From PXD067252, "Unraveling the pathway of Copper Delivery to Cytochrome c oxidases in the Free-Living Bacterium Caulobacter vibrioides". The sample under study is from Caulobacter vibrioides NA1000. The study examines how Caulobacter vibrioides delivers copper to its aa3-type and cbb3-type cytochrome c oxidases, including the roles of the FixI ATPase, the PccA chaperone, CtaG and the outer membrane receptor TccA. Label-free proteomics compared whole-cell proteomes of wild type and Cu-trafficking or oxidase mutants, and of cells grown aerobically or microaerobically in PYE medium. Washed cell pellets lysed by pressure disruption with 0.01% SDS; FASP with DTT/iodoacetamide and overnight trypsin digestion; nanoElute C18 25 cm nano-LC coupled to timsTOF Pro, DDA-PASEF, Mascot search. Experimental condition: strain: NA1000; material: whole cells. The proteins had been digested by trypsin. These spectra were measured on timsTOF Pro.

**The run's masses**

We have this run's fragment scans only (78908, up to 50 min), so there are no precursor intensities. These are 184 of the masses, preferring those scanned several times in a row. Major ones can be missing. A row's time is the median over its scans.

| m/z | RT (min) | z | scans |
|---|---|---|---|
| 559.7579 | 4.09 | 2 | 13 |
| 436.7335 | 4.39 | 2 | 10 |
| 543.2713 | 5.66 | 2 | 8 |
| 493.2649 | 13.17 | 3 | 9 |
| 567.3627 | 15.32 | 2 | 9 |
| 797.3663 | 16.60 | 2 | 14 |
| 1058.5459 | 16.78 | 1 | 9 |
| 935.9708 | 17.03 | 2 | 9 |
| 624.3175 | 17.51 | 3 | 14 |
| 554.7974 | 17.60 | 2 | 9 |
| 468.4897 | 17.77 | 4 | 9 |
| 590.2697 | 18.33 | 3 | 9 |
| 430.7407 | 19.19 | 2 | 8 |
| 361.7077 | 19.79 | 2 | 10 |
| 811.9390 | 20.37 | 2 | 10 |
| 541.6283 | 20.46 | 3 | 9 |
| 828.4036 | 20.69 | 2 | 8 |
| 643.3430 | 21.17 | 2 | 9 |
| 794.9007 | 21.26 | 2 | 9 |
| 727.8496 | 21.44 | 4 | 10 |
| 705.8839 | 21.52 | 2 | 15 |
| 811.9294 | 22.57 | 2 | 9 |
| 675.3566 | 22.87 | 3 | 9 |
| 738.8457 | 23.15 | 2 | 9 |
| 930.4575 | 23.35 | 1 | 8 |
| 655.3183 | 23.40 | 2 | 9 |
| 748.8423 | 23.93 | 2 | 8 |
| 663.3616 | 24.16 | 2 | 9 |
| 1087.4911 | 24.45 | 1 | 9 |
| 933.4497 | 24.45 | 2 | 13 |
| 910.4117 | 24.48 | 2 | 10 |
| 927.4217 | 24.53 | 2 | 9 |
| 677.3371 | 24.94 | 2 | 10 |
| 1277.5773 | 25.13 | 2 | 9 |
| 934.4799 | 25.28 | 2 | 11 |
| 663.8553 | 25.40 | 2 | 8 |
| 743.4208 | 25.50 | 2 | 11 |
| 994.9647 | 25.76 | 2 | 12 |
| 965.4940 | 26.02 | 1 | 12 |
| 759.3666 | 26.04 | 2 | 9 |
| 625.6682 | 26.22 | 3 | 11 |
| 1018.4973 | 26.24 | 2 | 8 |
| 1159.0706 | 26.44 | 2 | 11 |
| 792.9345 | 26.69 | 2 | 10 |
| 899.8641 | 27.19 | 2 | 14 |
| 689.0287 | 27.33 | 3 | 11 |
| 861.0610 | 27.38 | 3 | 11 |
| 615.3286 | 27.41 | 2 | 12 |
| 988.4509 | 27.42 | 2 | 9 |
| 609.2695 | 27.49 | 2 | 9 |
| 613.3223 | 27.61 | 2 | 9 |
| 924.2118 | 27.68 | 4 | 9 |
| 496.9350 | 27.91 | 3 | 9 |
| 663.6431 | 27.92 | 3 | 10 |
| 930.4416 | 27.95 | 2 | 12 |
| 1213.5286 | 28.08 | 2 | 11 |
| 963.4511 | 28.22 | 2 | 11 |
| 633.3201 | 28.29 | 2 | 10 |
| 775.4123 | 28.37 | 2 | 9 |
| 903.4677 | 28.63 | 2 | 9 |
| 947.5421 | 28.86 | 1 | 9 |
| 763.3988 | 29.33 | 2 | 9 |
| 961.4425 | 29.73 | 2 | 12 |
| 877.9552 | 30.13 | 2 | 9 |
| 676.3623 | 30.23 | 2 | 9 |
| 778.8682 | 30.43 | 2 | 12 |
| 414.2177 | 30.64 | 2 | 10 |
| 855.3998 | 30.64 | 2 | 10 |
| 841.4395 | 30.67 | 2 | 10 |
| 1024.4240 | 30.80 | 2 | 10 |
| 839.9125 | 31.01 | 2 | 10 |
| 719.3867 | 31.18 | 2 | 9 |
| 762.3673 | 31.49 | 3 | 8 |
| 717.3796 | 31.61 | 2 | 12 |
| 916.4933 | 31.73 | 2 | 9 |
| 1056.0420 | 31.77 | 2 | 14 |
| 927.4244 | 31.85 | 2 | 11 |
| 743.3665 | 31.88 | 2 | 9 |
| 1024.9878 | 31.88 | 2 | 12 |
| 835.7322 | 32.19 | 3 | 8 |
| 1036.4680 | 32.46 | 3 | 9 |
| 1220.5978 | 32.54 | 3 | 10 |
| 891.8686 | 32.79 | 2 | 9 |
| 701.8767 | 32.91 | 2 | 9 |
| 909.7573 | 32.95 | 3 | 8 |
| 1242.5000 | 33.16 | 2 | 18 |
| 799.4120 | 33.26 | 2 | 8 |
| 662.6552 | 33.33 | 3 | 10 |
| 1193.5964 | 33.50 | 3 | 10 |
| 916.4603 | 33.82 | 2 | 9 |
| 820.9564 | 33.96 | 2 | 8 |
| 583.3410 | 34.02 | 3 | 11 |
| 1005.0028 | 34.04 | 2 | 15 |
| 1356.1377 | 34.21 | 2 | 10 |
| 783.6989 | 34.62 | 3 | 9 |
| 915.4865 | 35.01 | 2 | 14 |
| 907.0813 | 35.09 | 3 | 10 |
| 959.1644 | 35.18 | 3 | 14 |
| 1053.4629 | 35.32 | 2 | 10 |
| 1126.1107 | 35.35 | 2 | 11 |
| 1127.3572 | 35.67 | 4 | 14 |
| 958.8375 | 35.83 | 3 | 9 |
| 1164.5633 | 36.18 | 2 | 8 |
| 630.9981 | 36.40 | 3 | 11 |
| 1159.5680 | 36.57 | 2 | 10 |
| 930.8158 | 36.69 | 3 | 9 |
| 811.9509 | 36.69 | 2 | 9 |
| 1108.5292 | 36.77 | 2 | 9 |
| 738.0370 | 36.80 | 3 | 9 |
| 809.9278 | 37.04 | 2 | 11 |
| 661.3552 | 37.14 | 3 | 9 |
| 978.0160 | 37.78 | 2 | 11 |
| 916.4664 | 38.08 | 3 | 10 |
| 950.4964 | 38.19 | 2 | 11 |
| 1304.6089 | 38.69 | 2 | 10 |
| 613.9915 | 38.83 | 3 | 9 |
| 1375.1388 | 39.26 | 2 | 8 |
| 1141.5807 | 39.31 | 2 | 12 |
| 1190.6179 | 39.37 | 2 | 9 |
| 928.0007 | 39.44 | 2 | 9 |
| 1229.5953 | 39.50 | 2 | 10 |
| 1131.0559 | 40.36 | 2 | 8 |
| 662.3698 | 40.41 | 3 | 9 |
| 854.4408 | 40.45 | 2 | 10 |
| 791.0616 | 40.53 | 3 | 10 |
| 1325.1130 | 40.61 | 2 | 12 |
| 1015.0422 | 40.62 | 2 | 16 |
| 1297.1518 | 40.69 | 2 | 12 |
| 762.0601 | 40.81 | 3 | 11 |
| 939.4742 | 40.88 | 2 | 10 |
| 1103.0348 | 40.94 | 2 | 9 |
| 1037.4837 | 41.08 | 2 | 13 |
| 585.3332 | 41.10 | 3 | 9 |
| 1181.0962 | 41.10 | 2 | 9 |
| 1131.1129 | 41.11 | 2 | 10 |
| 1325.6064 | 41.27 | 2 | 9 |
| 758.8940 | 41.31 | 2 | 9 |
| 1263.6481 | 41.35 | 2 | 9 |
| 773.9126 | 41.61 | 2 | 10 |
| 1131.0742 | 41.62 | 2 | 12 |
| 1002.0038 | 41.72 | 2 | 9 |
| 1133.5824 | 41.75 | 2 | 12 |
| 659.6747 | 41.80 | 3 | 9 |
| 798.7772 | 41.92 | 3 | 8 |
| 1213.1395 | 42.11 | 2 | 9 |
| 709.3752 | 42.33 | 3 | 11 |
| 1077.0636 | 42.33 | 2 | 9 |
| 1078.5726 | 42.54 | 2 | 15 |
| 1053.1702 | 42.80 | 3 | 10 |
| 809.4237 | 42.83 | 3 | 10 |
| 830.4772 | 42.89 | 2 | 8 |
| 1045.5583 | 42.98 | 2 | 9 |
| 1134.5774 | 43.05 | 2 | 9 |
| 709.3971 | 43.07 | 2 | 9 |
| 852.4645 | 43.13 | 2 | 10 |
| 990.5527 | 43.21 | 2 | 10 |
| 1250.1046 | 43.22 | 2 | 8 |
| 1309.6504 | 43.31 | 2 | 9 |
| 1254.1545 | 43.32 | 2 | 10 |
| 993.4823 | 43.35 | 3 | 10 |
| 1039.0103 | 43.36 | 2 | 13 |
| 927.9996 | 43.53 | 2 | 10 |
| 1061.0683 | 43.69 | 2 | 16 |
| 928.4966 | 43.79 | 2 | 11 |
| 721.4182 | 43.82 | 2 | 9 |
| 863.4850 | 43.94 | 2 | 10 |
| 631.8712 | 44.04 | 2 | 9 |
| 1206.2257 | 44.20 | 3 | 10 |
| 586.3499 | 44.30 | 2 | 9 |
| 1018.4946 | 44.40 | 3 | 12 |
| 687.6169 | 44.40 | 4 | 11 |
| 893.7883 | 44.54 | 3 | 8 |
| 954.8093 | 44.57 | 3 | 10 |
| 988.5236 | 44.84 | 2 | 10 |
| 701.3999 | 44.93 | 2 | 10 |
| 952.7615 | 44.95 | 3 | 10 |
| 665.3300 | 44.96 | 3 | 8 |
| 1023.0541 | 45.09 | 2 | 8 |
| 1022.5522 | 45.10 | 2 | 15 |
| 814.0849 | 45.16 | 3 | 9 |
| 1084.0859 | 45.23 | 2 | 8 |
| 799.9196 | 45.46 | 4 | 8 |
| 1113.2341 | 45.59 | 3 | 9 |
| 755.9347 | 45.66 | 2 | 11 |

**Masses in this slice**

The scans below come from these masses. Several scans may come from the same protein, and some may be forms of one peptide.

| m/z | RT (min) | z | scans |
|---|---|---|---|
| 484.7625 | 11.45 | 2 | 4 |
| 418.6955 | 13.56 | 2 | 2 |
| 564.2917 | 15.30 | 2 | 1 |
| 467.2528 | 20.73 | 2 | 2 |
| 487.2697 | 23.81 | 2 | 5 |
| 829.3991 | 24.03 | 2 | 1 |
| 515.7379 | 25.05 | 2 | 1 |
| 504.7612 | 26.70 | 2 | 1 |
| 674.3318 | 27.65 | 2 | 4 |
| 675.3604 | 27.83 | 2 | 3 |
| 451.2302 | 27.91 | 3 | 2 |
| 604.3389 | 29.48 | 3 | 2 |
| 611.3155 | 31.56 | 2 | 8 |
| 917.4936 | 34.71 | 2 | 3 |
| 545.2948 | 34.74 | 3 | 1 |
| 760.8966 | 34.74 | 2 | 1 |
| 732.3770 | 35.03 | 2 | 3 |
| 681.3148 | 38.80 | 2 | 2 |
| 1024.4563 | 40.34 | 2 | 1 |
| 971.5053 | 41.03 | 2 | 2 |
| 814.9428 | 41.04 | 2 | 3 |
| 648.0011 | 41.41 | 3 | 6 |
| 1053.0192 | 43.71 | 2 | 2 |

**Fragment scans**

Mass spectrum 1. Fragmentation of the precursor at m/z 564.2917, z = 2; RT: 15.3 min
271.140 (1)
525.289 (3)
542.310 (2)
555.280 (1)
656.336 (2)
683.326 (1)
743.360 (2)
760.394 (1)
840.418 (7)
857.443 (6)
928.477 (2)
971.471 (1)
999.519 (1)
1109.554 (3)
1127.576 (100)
What it could be:
1. AGAAPSMPNRR: 99%
Peaks accounted for:
m/z 271.140: b4
m/z 525.289: y4-NH3
m/z 542.310: y4
m/z 555.280: precursor-H2O++
m/z 656.336: y5-NH3
m/z 683.326: b8
m/z 743.360: y6-NH3
m/z 760.394: y6
m/z 840.418: y7-NH3
m/z 857.443: y7
m/z 928.477: y8
m/z 999.519: y9
m/z 1127.576: precursor

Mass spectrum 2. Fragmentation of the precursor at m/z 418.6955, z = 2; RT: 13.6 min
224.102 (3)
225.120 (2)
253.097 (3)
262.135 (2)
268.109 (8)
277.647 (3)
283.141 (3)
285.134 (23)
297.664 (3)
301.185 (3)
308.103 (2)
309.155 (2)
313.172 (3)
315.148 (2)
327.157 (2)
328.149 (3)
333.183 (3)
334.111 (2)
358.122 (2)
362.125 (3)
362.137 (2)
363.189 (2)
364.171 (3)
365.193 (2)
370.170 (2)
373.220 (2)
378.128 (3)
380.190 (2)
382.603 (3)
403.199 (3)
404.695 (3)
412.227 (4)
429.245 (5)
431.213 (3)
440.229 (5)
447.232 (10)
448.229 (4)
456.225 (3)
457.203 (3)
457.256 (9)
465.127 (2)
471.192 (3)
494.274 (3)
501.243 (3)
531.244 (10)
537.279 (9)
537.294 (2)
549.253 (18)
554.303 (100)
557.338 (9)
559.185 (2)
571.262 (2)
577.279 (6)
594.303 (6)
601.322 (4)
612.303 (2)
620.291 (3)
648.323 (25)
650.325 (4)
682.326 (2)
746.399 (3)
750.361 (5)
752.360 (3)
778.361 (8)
What it could be:
1. GMVEGTDK: 90%
Peaks accounted for:
m/z 262.135: y2
m/z 363.189: y3
m/z 531.244: y5-H2O
m/z 549.253: y5
m/z 648.323: y6

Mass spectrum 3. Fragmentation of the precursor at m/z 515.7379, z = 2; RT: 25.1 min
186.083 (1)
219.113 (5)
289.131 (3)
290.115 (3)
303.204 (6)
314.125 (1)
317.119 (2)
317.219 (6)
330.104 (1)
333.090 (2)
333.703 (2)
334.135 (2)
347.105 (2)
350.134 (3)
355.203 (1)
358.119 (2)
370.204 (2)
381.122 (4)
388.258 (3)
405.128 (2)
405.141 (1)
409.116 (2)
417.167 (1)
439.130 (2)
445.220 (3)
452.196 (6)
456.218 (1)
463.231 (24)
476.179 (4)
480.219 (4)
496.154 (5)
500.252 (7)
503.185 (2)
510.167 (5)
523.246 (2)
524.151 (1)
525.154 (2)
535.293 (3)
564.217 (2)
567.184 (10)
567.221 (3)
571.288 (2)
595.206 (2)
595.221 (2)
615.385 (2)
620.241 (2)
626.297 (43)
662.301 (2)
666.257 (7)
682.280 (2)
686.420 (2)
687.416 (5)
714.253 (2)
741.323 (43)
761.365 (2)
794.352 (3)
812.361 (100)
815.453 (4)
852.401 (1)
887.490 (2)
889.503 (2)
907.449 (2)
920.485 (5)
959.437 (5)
What it could be:
1. AFADYC(cam)GVK: 99%
Peaks accounted for:
m/z 219.113: b2
m/z 303.204: y3
m/z 350.134: internal ADY
m/z 381.122: internal YC(cam)G
m/z 439.130: internal DYC(cam)
m/z 445.220: y4-H2O
m/z 463.231: y4
m/z 480.219: y8++
m/z 510.167: internal ADYC(cam)
m/z 626.297: y5
m/z 741.323: y6
m/z 794.352: y7-H2O
m/z 812.361: y7
m/z 959.437: y8
Further peaks fit a co-eluting peptide: AAAEANLALGK (2+), giving y3 317.219, y4 388.258, y6 615.385, y7 686.420

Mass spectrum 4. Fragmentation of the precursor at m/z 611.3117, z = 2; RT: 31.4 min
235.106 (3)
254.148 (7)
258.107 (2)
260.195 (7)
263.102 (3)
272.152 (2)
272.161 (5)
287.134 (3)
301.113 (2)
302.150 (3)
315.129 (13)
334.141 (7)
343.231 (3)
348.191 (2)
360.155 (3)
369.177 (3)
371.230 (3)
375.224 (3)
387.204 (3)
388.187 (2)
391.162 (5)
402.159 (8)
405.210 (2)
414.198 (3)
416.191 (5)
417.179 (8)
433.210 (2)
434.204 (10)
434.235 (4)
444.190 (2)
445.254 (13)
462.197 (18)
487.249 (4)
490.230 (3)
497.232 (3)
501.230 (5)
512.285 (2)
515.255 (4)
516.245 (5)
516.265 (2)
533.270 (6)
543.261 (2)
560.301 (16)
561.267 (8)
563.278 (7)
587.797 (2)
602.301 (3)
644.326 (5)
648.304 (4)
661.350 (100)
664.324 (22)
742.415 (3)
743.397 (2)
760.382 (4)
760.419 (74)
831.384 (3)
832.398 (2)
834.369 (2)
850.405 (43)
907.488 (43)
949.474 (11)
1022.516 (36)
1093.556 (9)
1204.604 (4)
What it could be:
1. GAADFVTNADIK: 99%
Peaks accounted for:
m/z 235.106: internal DF-CO
m/z 258.107: internal AAD
m/z 260.195: y2
m/z 263.102: internal DF
m/z 287.134: a4
m/z 301.113: internal NAD
m/z 315.129: b4
m/z 334.141: internal ADF
m/z 348.191: internal FVT
m/z 375.224: y3
m/z 402.159: internal TNAD
m/z 414.198: internal NADI
m/z 433.210: internal ADFV
m/z 434.204: a5
m/z 444.190: b5-H2O
m/z 462.197: b5
m/z 533.270: a6
m/z 543.261: b6-H2O
m/z 560.301: y5
m/z 561.267: b6
m/z 602.301: precursor-H2O++
m/z 644.326: y6-NH3
m/z 661.350: y6
m/z 742.415: y7-H2O
m/z 743.397: y7-NH3
m/z 760.419: y7
m/z 907.488: y8
m/z 1022.516: y9
m/z 1093.556: y10
Further peaks fit a co-eluting peptide: ASLVWTESTAR (2+), giving b3 272.161, b4 371.230, y4 434.235, y5 563.278, y6 664.324, y7 850.405, y8 949.474

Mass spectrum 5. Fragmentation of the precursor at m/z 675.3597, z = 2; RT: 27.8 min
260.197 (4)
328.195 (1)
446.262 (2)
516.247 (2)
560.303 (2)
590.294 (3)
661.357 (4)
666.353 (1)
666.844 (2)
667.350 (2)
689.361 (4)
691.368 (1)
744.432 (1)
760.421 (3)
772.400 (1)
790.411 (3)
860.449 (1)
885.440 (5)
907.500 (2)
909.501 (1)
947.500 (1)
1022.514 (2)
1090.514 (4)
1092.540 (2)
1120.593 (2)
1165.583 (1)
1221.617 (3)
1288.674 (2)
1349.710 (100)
Compared with scan 4, this peptide measures about 128.10 Da heavier. Recurring here: scan 4's y2, y5, y6, y7, y8 and y9. Shifted by that mass: that scan's b5 to 590.294 (b6 here), b6 to 689.361 (b7 here).
What it could be:
1. KGAADFVTNADIK: 99%
Peaks accounted for:
m/z 260.197: y2
m/z 328.195: b4
m/z 446.262: y4
m/z 560.303: y5
m/z 590.294: b6
m/z 661.357: y6
m/z 666.353: precursor-H2O++
m/z 666.844: precursor-NH3++
m/z 667.350: precursor-NH3++ iso1
m/z 689.361: b7
m/z 760.421: y7
m/z 772.400: b8-H2O
m/z 790.411: b8
m/z 907.500: y8
m/z 1022.514: y9
m/z 1090.514: b11
m/z 1221.617: y12
m/z 1349.710: precursor

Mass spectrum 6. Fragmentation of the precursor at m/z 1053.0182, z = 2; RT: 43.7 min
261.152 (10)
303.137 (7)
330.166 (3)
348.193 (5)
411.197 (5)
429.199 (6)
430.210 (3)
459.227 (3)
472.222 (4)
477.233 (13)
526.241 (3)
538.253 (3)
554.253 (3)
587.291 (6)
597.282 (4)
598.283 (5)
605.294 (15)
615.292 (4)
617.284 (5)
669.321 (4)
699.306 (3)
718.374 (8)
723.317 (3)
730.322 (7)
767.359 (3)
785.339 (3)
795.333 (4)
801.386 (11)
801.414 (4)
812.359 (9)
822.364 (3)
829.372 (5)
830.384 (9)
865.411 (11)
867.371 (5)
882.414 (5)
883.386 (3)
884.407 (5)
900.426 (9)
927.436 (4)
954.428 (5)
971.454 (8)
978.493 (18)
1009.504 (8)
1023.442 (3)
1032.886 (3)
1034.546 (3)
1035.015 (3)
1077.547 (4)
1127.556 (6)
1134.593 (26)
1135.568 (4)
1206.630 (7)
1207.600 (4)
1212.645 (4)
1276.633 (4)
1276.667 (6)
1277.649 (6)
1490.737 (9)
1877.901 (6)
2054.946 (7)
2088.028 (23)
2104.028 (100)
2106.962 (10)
What it could be:
1. NLNSWDVAAGVLM(ox)IQESGGK: 99%
Peaks accounted for:
m/z 261.152: y3
m/z 348.193: y4
m/z 411.197: b4-H2O
m/z 459.227: y5-H2O
m/z 472.222: internal WDVA
m/z 477.233: y5
m/z 597.282: b5-H2O
m/z 605.294: y6
m/z 615.292: b5
m/z 718.374: y7
m/z 730.322: b6
m/z 801.386: a7
m/z 801.414: y8-CH4SO
m/z 812.359: b7-NH3
m/z 829.372: b7
m/z 865.411: y8
m/z 882.414: b8-H2O
m/z 883.386: b8-NH3
m/z 900.426: b8
m/z 954.428: b9-NH3
m/z 971.454: b9
m/z 978.493: y9
m/z 1077.547: y10
m/z 1127.556: b11
m/z 1134.593: y11
m/z 1276.667: y13
m/z 1490.737: y15
m/z 1877.901: y18

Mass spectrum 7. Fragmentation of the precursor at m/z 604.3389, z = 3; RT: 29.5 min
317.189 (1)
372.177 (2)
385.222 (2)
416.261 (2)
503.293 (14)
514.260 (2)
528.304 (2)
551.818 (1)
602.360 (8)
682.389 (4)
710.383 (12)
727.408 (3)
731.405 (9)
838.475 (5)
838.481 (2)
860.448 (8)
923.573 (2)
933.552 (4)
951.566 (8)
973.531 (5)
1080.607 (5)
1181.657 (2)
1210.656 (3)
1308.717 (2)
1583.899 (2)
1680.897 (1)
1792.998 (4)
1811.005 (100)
What it could be:
1. LDREPVKLEEVSVAAR: 99%
Peaks accounted for:
m/z 317.189: y3
m/z 372.177: internal LEE
m/z 385.222: b3
m/z 416.261: y4
m/z 503.293: y5
m/z 514.260: b4
m/z 528.304: y14+++
m/z 602.360: y6
m/z 682.389: a6
m/z 710.383: b6
m/z 731.405: y7
m/z 838.481: b7
m/z 860.448: y8
m/z 923.573: a8
m/z 933.552: b8-H2O
m/z 951.566: b8
m/z 973.531: y9
m/z 1080.607: b9
m/z 1308.717: b11
m/z 1680.897: y15-NH3
m/z 1811.005: precursor

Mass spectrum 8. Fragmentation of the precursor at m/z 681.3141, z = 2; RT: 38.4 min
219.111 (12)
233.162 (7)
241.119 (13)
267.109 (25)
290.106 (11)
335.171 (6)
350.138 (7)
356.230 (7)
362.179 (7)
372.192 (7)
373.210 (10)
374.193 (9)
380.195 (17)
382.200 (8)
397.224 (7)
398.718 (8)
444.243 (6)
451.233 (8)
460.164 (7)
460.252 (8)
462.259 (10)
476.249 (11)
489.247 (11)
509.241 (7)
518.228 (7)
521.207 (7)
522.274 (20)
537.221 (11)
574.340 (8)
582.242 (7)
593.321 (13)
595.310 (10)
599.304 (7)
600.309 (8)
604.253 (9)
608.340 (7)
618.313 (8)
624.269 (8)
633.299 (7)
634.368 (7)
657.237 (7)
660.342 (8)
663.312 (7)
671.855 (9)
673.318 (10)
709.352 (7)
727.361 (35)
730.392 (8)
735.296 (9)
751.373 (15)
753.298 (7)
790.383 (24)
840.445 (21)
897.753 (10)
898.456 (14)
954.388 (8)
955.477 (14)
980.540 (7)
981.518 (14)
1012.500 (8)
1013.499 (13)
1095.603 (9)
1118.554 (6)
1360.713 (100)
What it could be:
1. GYEGGFASAMMLK: 90%
Peaks accounted for:
m/z 350.138: b3
m/z 522.274: y4
m/z 593.321: y5
m/z 663.312: y6-NH3
m/z 751.373: y7
m/z 898.456: y8
m/z 955.477: y9
m/z 1012.500: y10

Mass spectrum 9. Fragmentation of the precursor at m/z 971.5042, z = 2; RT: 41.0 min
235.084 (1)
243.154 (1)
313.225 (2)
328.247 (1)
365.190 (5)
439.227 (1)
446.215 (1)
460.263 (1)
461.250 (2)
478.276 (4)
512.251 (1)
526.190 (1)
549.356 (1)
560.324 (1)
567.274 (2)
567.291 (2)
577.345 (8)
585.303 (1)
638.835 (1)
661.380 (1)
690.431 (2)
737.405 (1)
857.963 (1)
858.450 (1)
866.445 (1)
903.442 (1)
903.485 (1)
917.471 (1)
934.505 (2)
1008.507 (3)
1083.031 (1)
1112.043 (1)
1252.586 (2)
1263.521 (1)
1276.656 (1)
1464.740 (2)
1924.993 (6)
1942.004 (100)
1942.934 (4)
What it could be:
1. HNLLVIEDAAEAVGATYR: 99%
Peaks accounted for:
m/z 235.084: b2-NH3
m/z 365.190: b3
m/z 439.227: y3
m/z 460.263: b4-H2O
m/z 461.250: b4-NH3
m/z 478.276: b4
m/z 549.356: a5
m/z 560.324: b5-NH3
m/z 567.291: y5
m/z 577.345: b5
m/z 638.835: b12++
m/z 690.431: b6
m/z 737.405: y7
m/z 866.445: y8
m/z 917.471: b8-NH3
m/z 934.505: b8
m/z 1008.507: y10
m/z 1252.586: y12
m/z 1276.656: b12
m/z 1464.740: y14
m/z 1942.004: precursor

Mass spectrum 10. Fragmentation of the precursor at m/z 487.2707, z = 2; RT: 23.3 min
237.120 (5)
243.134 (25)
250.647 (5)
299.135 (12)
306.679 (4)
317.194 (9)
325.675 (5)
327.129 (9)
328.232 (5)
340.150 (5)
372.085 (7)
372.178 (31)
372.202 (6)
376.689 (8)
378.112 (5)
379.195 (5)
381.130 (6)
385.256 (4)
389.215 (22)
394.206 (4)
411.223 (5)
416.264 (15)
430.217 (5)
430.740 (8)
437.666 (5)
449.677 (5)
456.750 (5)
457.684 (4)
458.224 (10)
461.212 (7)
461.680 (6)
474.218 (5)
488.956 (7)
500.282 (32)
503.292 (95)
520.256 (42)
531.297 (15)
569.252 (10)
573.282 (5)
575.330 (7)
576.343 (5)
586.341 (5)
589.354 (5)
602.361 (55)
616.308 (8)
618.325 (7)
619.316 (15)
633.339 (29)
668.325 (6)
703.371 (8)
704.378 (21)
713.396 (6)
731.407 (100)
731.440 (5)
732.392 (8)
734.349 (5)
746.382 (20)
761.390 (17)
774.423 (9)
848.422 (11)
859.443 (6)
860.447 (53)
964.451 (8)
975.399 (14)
Compared with scan 7, this peptide measures about 837.47 Da lighter. Recurring here: scan 7's y3, y4, y5, y6, y7 and y8. Moved by the same mass: that scan's b9 to 243.134 (b2 here).
What it could be:
1. LEEVSVAAR: 99%
Peaks accounted for:
m/z 243.134: b2
m/z 317.194: y3
m/z 372.178: b3
m/z 416.264: y4
m/z 503.292: y5
m/z 602.361: y6
m/z 713.396: y7-H2O
m/z 731.407: y7
m/z 860.447: y8

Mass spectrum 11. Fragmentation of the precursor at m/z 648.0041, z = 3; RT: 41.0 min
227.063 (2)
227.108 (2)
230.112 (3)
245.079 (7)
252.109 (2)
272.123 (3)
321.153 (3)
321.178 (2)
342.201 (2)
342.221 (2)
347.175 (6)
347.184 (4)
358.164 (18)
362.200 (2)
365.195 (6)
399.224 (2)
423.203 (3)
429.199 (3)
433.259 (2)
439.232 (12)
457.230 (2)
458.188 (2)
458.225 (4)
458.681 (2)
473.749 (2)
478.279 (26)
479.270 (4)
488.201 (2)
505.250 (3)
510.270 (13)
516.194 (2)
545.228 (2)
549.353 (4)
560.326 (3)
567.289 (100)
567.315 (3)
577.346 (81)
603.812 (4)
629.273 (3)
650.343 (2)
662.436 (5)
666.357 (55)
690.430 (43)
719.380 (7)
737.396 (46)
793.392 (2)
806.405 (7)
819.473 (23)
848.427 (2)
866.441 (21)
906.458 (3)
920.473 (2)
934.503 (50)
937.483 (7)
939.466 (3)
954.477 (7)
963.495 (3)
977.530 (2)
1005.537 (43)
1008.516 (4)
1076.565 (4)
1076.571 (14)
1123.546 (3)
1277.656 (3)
The same neutral mass as scan 9, at another charge and at about the same time. The peaks in common include scan 9's b5, b6, b8, y3, y5, y7, y8 and y10.
What it could be:
1. HNLLVIEDAAEAVGATYR: 99%
Peaks accounted for:
m/z 245.079: internal ED
m/z 252.109: b2
m/z 272.123: internal AAE
m/z 321.153: y2-NH3
m/z 342.201: internal VIE
m/z 347.184: b3-H2O
m/z 358.164: internal IED
m/z 365.195: b3
m/z 429.199: internal IEDA
m/z 439.232: y3
m/z 457.230: internal VIED
m/z 478.279: b4
m/z 510.270: y4
m/z 549.353: a5
m/z 560.326: b5-NH3
m/z 567.289: y5
m/z 577.346: b5
m/z 662.436: a6
m/z 666.357: y6
m/z 690.430: b6
m/z 719.380: y7-H2O
m/z 737.396: y7
m/z 819.473: b7
m/z 848.427: y8-H2O
m/z 866.441: y8
m/z 934.503: b8
m/z 937.483: y9
m/z 1005.537: b9
m/z 1008.516: y10
m/z 1076.571: b10
m/z 1123.546: y11

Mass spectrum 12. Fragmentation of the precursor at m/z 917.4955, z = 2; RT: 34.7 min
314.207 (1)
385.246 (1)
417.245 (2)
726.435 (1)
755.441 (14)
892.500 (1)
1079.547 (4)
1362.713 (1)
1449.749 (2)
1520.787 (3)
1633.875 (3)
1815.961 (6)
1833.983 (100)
What it could be:
1. SILASNQDLHPQILER: 90%
Peaks accounted for:
m/z 314.207: b3
m/z 385.246: b4
m/z 417.245: y3
m/z 755.441: y6
m/z 892.500: y7
m/z 1079.547: b10
m/z 1362.713: y11
m/z 1449.749: y12
m/z 1520.787: y13
m/z 1633.875: y14
m/z 1833.983: precursor

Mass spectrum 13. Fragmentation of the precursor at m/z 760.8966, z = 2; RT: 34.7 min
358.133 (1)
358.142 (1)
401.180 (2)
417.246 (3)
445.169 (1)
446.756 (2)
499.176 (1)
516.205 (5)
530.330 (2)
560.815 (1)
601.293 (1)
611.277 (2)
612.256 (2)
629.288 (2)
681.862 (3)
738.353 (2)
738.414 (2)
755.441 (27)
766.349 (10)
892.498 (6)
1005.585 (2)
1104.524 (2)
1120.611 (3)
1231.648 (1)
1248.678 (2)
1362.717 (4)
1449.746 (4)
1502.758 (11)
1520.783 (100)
Compared with scan 12, the neutral mass is about 313.20 Da lighter. Shared peaks include that scan's y3, y6, y7, y11 and y12. Moved by the same mass: scan 12's b10 to 766.349 (b7 here).
What it could be:
1. ASNQDLHPQILER: 99%
Peaks accounted for:
m/z 401.180: b4
m/z 417.246: y3
m/z 445.169: internal SNQD
m/z 446.756: y7++
m/z 499.176: b5-NH3
m/z 516.205: b5
m/z 530.330: y4
m/z 560.815: y9++
m/z 601.293: a6
m/z 611.277: b6-H2O
m/z 612.256: b6-NH3
m/z 629.288: b6
m/z 681.862: y11++
m/z 738.353: a7
m/z 738.414: y6-NH3
m/z 755.441: y6
m/z 766.349: b7
m/z 892.498: y7
m/z 1005.585: y8
m/z 1120.611: y9
m/z 1231.648: y10-NH3
m/z 1248.678: y10
m/z 1362.717: y11
m/z 1449.746: y12
m/z 1520.783: precursor

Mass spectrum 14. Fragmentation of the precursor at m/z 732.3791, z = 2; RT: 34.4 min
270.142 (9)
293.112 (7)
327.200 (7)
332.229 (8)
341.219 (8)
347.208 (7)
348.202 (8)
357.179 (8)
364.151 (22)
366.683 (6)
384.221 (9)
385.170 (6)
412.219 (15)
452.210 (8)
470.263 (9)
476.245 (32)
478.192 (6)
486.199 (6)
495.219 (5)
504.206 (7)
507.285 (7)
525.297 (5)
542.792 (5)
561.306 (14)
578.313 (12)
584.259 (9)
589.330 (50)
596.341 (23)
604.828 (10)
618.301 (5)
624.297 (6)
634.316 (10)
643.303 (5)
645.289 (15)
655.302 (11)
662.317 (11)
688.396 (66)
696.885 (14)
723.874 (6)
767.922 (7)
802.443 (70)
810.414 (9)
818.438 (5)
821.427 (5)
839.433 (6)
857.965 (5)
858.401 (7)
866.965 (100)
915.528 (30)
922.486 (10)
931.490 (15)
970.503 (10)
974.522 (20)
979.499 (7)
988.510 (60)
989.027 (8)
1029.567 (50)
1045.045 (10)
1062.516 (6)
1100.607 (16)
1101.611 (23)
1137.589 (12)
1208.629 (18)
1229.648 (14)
What it could be:
1. AYEANLNVIETAR: 99%
Peaks accounted for:
m/z 293.112: internal YE
m/z 327.200: internal LNV
m/z 347.208: y3
m/z 364.151: b3
m/z 476.245: y4
m/z 478.192: internal YEAN
m/z 589.330: y5
m/z 634.316: a6
m/z 645.289: b6-NH3
m/z 662.317: b6
m/z 688.396: y6
m/z 723.874: precursor-NH3++
m/z 802.443: y7
m/z 858.401: b8-NH3
m/z 915.528: y8
m/z 970.503: b9-H2O
m/z 988.510: b9
m/z 1029.567: y9
m/z 1100.607: y10
m/z 1229.648: y11

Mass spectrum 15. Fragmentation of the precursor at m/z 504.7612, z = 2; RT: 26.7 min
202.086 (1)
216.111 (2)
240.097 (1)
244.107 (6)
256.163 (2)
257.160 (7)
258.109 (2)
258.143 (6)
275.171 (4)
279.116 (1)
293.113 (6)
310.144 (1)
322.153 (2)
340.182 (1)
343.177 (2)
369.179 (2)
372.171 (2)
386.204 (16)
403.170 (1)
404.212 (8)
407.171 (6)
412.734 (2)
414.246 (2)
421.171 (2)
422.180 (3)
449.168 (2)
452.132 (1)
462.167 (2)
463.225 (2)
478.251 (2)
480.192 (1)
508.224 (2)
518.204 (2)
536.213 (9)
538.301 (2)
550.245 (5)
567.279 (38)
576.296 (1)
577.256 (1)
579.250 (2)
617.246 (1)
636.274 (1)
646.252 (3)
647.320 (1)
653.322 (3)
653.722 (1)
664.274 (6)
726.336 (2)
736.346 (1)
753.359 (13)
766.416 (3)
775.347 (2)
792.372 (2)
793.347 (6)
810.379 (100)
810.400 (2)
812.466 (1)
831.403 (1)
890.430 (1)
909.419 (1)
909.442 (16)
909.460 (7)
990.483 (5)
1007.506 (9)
What it could be:
1. VVGWYEQK: 99%
Peaks accounted for:
m/z 216.111: internal GW-CO
m/z 240.097: internal EQ-H2O
m/z 244.107: internal GW
m/z 256.163: b3
m/z 257.160: y2-H2O
m/z 258.109: internal EQ
m/z 258.143: y2-NH3
m/z 275.171: y2
m/z 293.113: internal YE
m/z 343.177: internal VGW
m/z 386.204: y3-H2O
m/z 404.212: y3
m/z 407.171: internal GWY
m/z 421.171: internal YEQ
m/z 536.213: internal GWYE
m/z 550.245: y4-NH3
m/z 567.279: y4
m/z 753.359: y5
m/z 792.372: y6-H2O
m/z 793.347: y6-NH3
m/z 810.379: y6
m/z 909.442: y7

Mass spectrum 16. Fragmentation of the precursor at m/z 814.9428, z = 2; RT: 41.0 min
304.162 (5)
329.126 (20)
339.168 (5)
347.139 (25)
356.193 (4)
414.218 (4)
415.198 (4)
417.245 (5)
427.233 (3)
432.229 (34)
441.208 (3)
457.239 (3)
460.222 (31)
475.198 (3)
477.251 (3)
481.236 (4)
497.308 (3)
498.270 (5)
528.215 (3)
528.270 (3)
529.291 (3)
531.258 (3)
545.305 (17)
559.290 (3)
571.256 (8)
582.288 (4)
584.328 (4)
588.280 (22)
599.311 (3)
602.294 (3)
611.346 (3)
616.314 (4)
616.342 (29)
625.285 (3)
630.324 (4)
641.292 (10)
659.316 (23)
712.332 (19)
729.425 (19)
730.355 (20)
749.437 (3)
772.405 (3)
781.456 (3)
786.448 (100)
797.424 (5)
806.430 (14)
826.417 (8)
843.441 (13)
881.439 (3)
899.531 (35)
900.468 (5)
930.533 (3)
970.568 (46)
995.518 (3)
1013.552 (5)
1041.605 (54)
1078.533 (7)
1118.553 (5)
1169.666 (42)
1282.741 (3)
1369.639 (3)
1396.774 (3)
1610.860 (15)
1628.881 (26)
What it could be:
1. MTNIQAAIGLAQLER: 99%
Peaks accounted for:
m/z 304.162: y2
m/z 329.126: b3-H2O
m/z 347.139: b3
m/z 356.193: internal NIQ
m/z 417.245: y3
m/z 427.233: internal NIQA
m/z 432.229: a4
m/z 457.239: internal TNIQ
m/z 460.222: b4
m/z 545.305: y4
m/z 571.256: b5-NH3
m/z 588.280: b5
m/z 599.311: y5-NH3
m/z 616.342: y5
m/z 659.316: b6
m/z 729.425: y6
m/z 730.355: b7
m/z 786.448: y7
m/z 806.430: precursor-NH3++
m/z 826.417: b8-NH3
m/z 843.441: b8
m/z 899.531: y8
m/z 900.468: b9
m/z 970.568: y9
m/z 1013.552: b10
m/z 1041.605: y10
m/z 1169.666: y11
m/z 1282.741: y12
m/z 1628.881: precursor

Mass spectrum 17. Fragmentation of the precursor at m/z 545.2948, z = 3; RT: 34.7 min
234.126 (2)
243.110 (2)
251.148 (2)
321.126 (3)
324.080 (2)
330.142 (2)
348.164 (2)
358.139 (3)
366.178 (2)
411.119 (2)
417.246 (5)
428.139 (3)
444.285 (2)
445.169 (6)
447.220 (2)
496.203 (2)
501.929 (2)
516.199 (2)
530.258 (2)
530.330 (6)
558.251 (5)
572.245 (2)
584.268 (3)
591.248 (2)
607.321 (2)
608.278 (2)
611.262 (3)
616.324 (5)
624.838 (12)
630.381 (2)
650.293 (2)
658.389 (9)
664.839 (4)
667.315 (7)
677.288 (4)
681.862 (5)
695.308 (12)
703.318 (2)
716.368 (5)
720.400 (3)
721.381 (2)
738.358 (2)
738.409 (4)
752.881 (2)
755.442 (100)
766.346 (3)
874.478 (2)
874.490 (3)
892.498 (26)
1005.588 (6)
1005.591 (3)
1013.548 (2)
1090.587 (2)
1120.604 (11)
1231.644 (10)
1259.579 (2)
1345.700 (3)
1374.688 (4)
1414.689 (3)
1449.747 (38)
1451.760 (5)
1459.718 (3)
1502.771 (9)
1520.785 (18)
Against scan 13, this peptide measures about 113.08 Da heavier. Recurring here: scan 13's y3, y4, y6, y7, y8, y9, y11++ and y12.
What it could be:
1. LASNQDLHPQILER: 99%
Peaks accounted for:
m/z 243.110: internal NQ
m/z 330.142: internal SNQ
m/z 358.139: internal NQD
m/z 366.178: internal DLH
m/z 417.246: y3
m/z 445.169: internal SNQD
m/z 530.330: y4
m/z 616.324: y10-NH3++
m/z 624.838: y10++
m/z 658.389: y5
m/z 681.862: y11++
m/z 716.368: y12-H2O++
m/z 721.381: b13-H2O++
m/z 738.409: y6-NH3
m/z 755.442: y6
m/z 874.490: y7-H2O
m/z 892.498: y7
m/z 1005.588: y8
m/z 1120.604: y9
m/z 1231.644: y10-NH3
m/z 1345.700: y11-NH3
m/z 1449.747: y12
m/z 1502.771: y13-H2O
m/z 1520.785: y13

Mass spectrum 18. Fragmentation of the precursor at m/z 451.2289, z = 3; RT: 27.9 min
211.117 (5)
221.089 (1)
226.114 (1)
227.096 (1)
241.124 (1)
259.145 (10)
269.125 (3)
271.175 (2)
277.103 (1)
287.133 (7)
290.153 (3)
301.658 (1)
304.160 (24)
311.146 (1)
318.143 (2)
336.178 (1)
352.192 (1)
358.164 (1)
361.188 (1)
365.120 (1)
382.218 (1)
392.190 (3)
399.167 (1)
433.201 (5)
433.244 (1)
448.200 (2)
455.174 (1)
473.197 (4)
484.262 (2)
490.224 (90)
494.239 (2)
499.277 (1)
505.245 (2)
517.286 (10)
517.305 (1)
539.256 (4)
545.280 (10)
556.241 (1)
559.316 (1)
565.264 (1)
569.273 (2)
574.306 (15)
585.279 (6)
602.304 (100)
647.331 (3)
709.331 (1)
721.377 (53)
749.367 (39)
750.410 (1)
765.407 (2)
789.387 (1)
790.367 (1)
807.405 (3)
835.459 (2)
What it could be:
1. ARPGYGFLGEER: 99%
Peaks accounted for:
m/z 211.117: b2-NH3
m/z 221.089: internal GY
m/z 287.133: y2-NH3
m/z 301.658: b6++
m/z 304.160: y2
m/z 318.143: internal PGY
m/z 382.218: b4
m/z 433.201: y3
m/z 473.197: y4-NH3
m/z 490.224: y4
m/z 505.245: y9-H2O++
m/z 517.286: a5
m/z 545.280: b5
m/z 574.306: a6
m/z 585.279: b6-NH3
m/z 602.304: b6
m/z 721.377: a7
m/z 749.367: b7
m/z 789.387: y7-H2O
m/z 790.367: y7-NH3
m/z 807.405: y7

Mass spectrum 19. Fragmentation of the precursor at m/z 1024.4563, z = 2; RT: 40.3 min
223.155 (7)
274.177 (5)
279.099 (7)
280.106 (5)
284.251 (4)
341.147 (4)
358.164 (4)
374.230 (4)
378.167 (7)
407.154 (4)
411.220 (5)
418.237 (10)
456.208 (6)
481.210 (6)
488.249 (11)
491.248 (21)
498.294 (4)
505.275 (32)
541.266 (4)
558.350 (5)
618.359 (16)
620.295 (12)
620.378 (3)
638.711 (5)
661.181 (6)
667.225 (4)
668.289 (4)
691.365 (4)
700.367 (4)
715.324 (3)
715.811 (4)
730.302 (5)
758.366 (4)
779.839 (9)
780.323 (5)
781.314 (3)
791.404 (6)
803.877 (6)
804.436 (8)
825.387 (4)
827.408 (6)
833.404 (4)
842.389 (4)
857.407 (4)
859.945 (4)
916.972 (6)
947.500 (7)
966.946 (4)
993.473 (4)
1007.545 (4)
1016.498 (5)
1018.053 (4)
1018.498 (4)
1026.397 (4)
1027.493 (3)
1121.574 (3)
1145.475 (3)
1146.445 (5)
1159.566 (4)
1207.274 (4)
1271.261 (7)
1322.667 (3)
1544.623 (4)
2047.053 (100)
What it could be:
1. DYVLEC(cam)M(ox)DTTWISSVGR: 99%
Peaks accounted for:
m/z 279.099: b2
m/z 378.167: b3
m/z 418.237: y4
m/z 488.249: y5-NH3
m/z 491.248: b4
m/z 505.275: y5
m/z 618.359: y6
m/z 620.295: b5
m/z 780.323: b6
m/z 804.436: y7
m/z 966.946: y16++
m/z 1121.574: y10

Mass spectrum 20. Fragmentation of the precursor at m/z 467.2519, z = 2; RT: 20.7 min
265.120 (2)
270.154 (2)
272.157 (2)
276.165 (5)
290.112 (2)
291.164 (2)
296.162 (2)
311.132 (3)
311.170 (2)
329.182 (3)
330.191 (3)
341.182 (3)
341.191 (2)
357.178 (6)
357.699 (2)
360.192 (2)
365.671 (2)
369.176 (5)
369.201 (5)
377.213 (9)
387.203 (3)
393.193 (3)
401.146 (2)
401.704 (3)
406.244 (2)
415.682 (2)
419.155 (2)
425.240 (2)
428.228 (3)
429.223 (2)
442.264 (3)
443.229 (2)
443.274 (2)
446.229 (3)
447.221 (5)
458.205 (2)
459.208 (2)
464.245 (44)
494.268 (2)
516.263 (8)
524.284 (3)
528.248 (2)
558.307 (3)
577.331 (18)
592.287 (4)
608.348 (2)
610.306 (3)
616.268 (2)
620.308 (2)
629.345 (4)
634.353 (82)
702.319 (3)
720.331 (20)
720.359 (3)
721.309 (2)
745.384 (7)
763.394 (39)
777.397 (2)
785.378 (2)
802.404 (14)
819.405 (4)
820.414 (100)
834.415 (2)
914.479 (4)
What it could be:
1. LGEGLSTTR: 99%
Peaks accounted for:
m/z 272.157: a3
m/z 276.165: y2
m/z 329.182: a4
m/z 357.178: b4
m/z 360.192: y3-NH3
m/z 377.213: y3
m/z 401.704: y8-H2O++
m/z 447.221: y4-NH3
m/z 464.245: y4
m/z 577.331: y5
m/z 634.353: y6
m/z 745.384: y7-H2O
m/z 763.394: y7
m/z 802.404: y8-H2O
m/z 820.414: y8

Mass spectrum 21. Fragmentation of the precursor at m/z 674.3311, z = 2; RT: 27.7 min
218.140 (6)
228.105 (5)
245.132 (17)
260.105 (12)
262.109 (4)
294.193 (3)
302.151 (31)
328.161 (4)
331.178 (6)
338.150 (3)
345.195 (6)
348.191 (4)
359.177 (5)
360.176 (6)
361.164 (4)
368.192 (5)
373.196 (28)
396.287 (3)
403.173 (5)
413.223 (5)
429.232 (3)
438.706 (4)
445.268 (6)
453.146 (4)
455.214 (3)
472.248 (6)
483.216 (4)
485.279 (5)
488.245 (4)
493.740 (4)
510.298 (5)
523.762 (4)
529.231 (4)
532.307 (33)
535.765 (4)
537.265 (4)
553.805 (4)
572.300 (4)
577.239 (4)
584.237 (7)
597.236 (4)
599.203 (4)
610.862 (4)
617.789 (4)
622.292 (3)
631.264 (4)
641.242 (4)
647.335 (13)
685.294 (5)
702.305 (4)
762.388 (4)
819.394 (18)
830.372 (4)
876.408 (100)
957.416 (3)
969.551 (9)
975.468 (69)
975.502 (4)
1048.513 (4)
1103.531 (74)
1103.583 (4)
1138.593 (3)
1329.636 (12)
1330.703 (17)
What it could be:
1. LMGAVGGDDSGAGLK: 99%
Peaks accounted for:
m/z 245.132: b2
m/z 260.105: internal MGA
m/z 302.151: b3
m/z 345.195: a4
m/z 359.177: internal MGAV
m/z 373.196: b4
m/z 438.706: y10++
m/z 445.268: y5
m/z 488.245: y11++
m/z 523.762: y12++
m/z 532.307: y6
m/z 617.789: y14++
m/z 647.335: y7
m/z 819.394: y9
m/z 876.408: y10
m/z 975.468: y11
m/z 1103.531: y13

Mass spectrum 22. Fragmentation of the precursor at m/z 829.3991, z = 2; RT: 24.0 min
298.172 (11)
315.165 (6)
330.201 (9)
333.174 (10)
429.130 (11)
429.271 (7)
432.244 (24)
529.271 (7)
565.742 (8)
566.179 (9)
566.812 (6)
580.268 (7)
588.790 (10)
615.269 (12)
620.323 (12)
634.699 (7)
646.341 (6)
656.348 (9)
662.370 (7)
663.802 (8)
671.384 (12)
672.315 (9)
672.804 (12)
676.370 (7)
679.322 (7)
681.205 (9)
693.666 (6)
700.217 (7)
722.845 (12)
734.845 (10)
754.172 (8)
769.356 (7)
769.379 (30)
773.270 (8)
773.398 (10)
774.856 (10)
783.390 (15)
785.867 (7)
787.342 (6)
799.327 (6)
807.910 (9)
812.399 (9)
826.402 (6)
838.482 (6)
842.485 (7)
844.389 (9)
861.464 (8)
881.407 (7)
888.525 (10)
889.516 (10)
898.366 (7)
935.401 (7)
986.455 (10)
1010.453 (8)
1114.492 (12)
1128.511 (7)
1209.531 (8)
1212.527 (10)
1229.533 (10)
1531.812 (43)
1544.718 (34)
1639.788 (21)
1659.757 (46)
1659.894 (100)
What it could be:
1. ITTIDESDHDVVQ(deam)GK: 90%
Peaks accounted for:
m/z 298.172: b3-H2O
m/z 315.165: y3-H2O
m/z 333.174: y3
m/z 429.271: b4
m/z 432.244: y4
m/z 615.269: y11++
m/z 646.341: y6
m/z 783.390: y7
m/z 881.407: y8-NH3
m/z 1114.492: y10
m/z 1229.533: y11
m/z 1544.718: y14

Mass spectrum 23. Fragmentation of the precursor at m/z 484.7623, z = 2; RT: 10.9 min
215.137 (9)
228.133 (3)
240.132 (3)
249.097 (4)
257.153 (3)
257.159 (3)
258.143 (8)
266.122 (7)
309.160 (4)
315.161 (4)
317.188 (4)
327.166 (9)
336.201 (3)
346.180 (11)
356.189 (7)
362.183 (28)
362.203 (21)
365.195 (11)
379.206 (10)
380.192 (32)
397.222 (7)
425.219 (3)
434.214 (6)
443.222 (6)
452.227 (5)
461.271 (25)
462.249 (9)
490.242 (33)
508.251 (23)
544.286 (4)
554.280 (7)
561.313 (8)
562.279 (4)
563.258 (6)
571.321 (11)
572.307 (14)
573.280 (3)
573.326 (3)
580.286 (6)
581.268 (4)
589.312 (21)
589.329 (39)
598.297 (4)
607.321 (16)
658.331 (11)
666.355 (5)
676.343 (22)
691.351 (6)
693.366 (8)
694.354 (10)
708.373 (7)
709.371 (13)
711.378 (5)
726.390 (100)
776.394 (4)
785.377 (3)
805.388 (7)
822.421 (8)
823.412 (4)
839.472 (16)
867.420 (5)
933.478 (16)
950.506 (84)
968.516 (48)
What it could be:
1. ELHQVSQK: 99%
Peaks accounted for:
m/z 215.137: a2
m/z 228.133: internal QV
m/z 257.159: y2-H2O
m/z 258.143: y2-NH3
m/z 266.122: internal HQ
m/z 362.183: b3-H2O
m/z 362.203: y3
m/z 365.195: internal HQV
m/z 379.206: internal LHQ
m/z 380.192: b3
m/z 443.222: internal QVSQ
m/z 452.227: internal HQVS
m/z 461.271: y4
m/z 490.242: b4-H2O
m/z 508.251: b4
m/z 571.321: y5-H2O
m/z 572.307: y5-NH3
m/z 589.312: b5-H2O
m/z 589.329: y5
m/z 607.321: b5
m/z 666.355: a6
m/z 676.343: b6-H2O
m/z 694.354: b6
m/z 708.373: y6-H2O
m/z 726.390: y6
m/z 805.388: b7-NH3
m/z 839.472: y7
m/z 968.516: precursor

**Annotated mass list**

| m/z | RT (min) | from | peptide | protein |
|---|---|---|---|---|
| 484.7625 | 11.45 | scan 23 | ELHQVSQK | suhB |
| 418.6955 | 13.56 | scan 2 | GMVEGTDK | suhB |
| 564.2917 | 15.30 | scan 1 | AGAAPSMPNRR | rbsK |
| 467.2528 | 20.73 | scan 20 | LGEGLSTTR | per |
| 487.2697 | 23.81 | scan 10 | LEEVSVAAR | rbsK |
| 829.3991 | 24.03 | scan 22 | ITTIDESDHDVVQ(deam)GK | suhB |
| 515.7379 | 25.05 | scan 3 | AFADYC(cam)GVK | per |
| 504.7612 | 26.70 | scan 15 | VVGWYEQK | per |
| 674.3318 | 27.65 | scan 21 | LMGAVGGDDSGAGLK | rbsK |
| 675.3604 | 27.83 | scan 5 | KGAADFVTNADIK | suhB |
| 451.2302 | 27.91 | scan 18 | ARPGYGFLGEER | suhB |
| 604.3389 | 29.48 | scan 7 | LDREPVKLEEVSVAAR | rbsK |
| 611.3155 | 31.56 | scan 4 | GAADFVTNADIK | suhB |
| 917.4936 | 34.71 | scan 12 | SILASNQDLHPQILER | suhB |
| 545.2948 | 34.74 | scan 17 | LASNQDLHPQILER | suhB |
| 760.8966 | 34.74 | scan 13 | ASNQDLHPQILER | suhB |
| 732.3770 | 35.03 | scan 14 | AYEANLNVIETAR | flgC |
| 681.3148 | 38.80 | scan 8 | GYEGGFASAMMLK | 3-hydroxyisobutyrate dehydrogenase (A0A0H3C9B4) |
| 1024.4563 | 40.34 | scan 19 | DYVLEC(cam)M(ox)DTTWISSVGR | per |
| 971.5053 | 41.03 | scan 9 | HNLLVIEDAAEAVGATYR | per |
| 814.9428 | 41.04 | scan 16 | MTNIQAAIGLAQLER | per |
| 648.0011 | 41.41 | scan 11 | HNLLVIEDAAEAVGATYR | per |
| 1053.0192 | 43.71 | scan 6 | NLNSWDVAAGVLM(ox)IQESGGK | suhB |

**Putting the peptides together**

- Scans 1, 7, 10 and 21: 4 peptides of Ribokinase (rbsK, A0A0H3C8D6). These scans cover residues 56-70, 191-206 and 285-295 of its 303 residues.
- Scans 2, 4, 5, 6, 12, 13, 17, 18, 22 and 23: 10 peptides of Inositol-1-monophosphatase (suhB, Q9A3D5). These scans cover residues 27-39, 51-70, 166-173 and 202-252 of its 256 residues.
- Scans 3, 9, 11, 15, 16, 19 and 20: 6 peptides of GDP-perosamine synthase (per, Q9A9H3). These scans cover residues 20-36, 44-52, 150-167, 232-246, 257-264 and 292-300 of its 371 residues.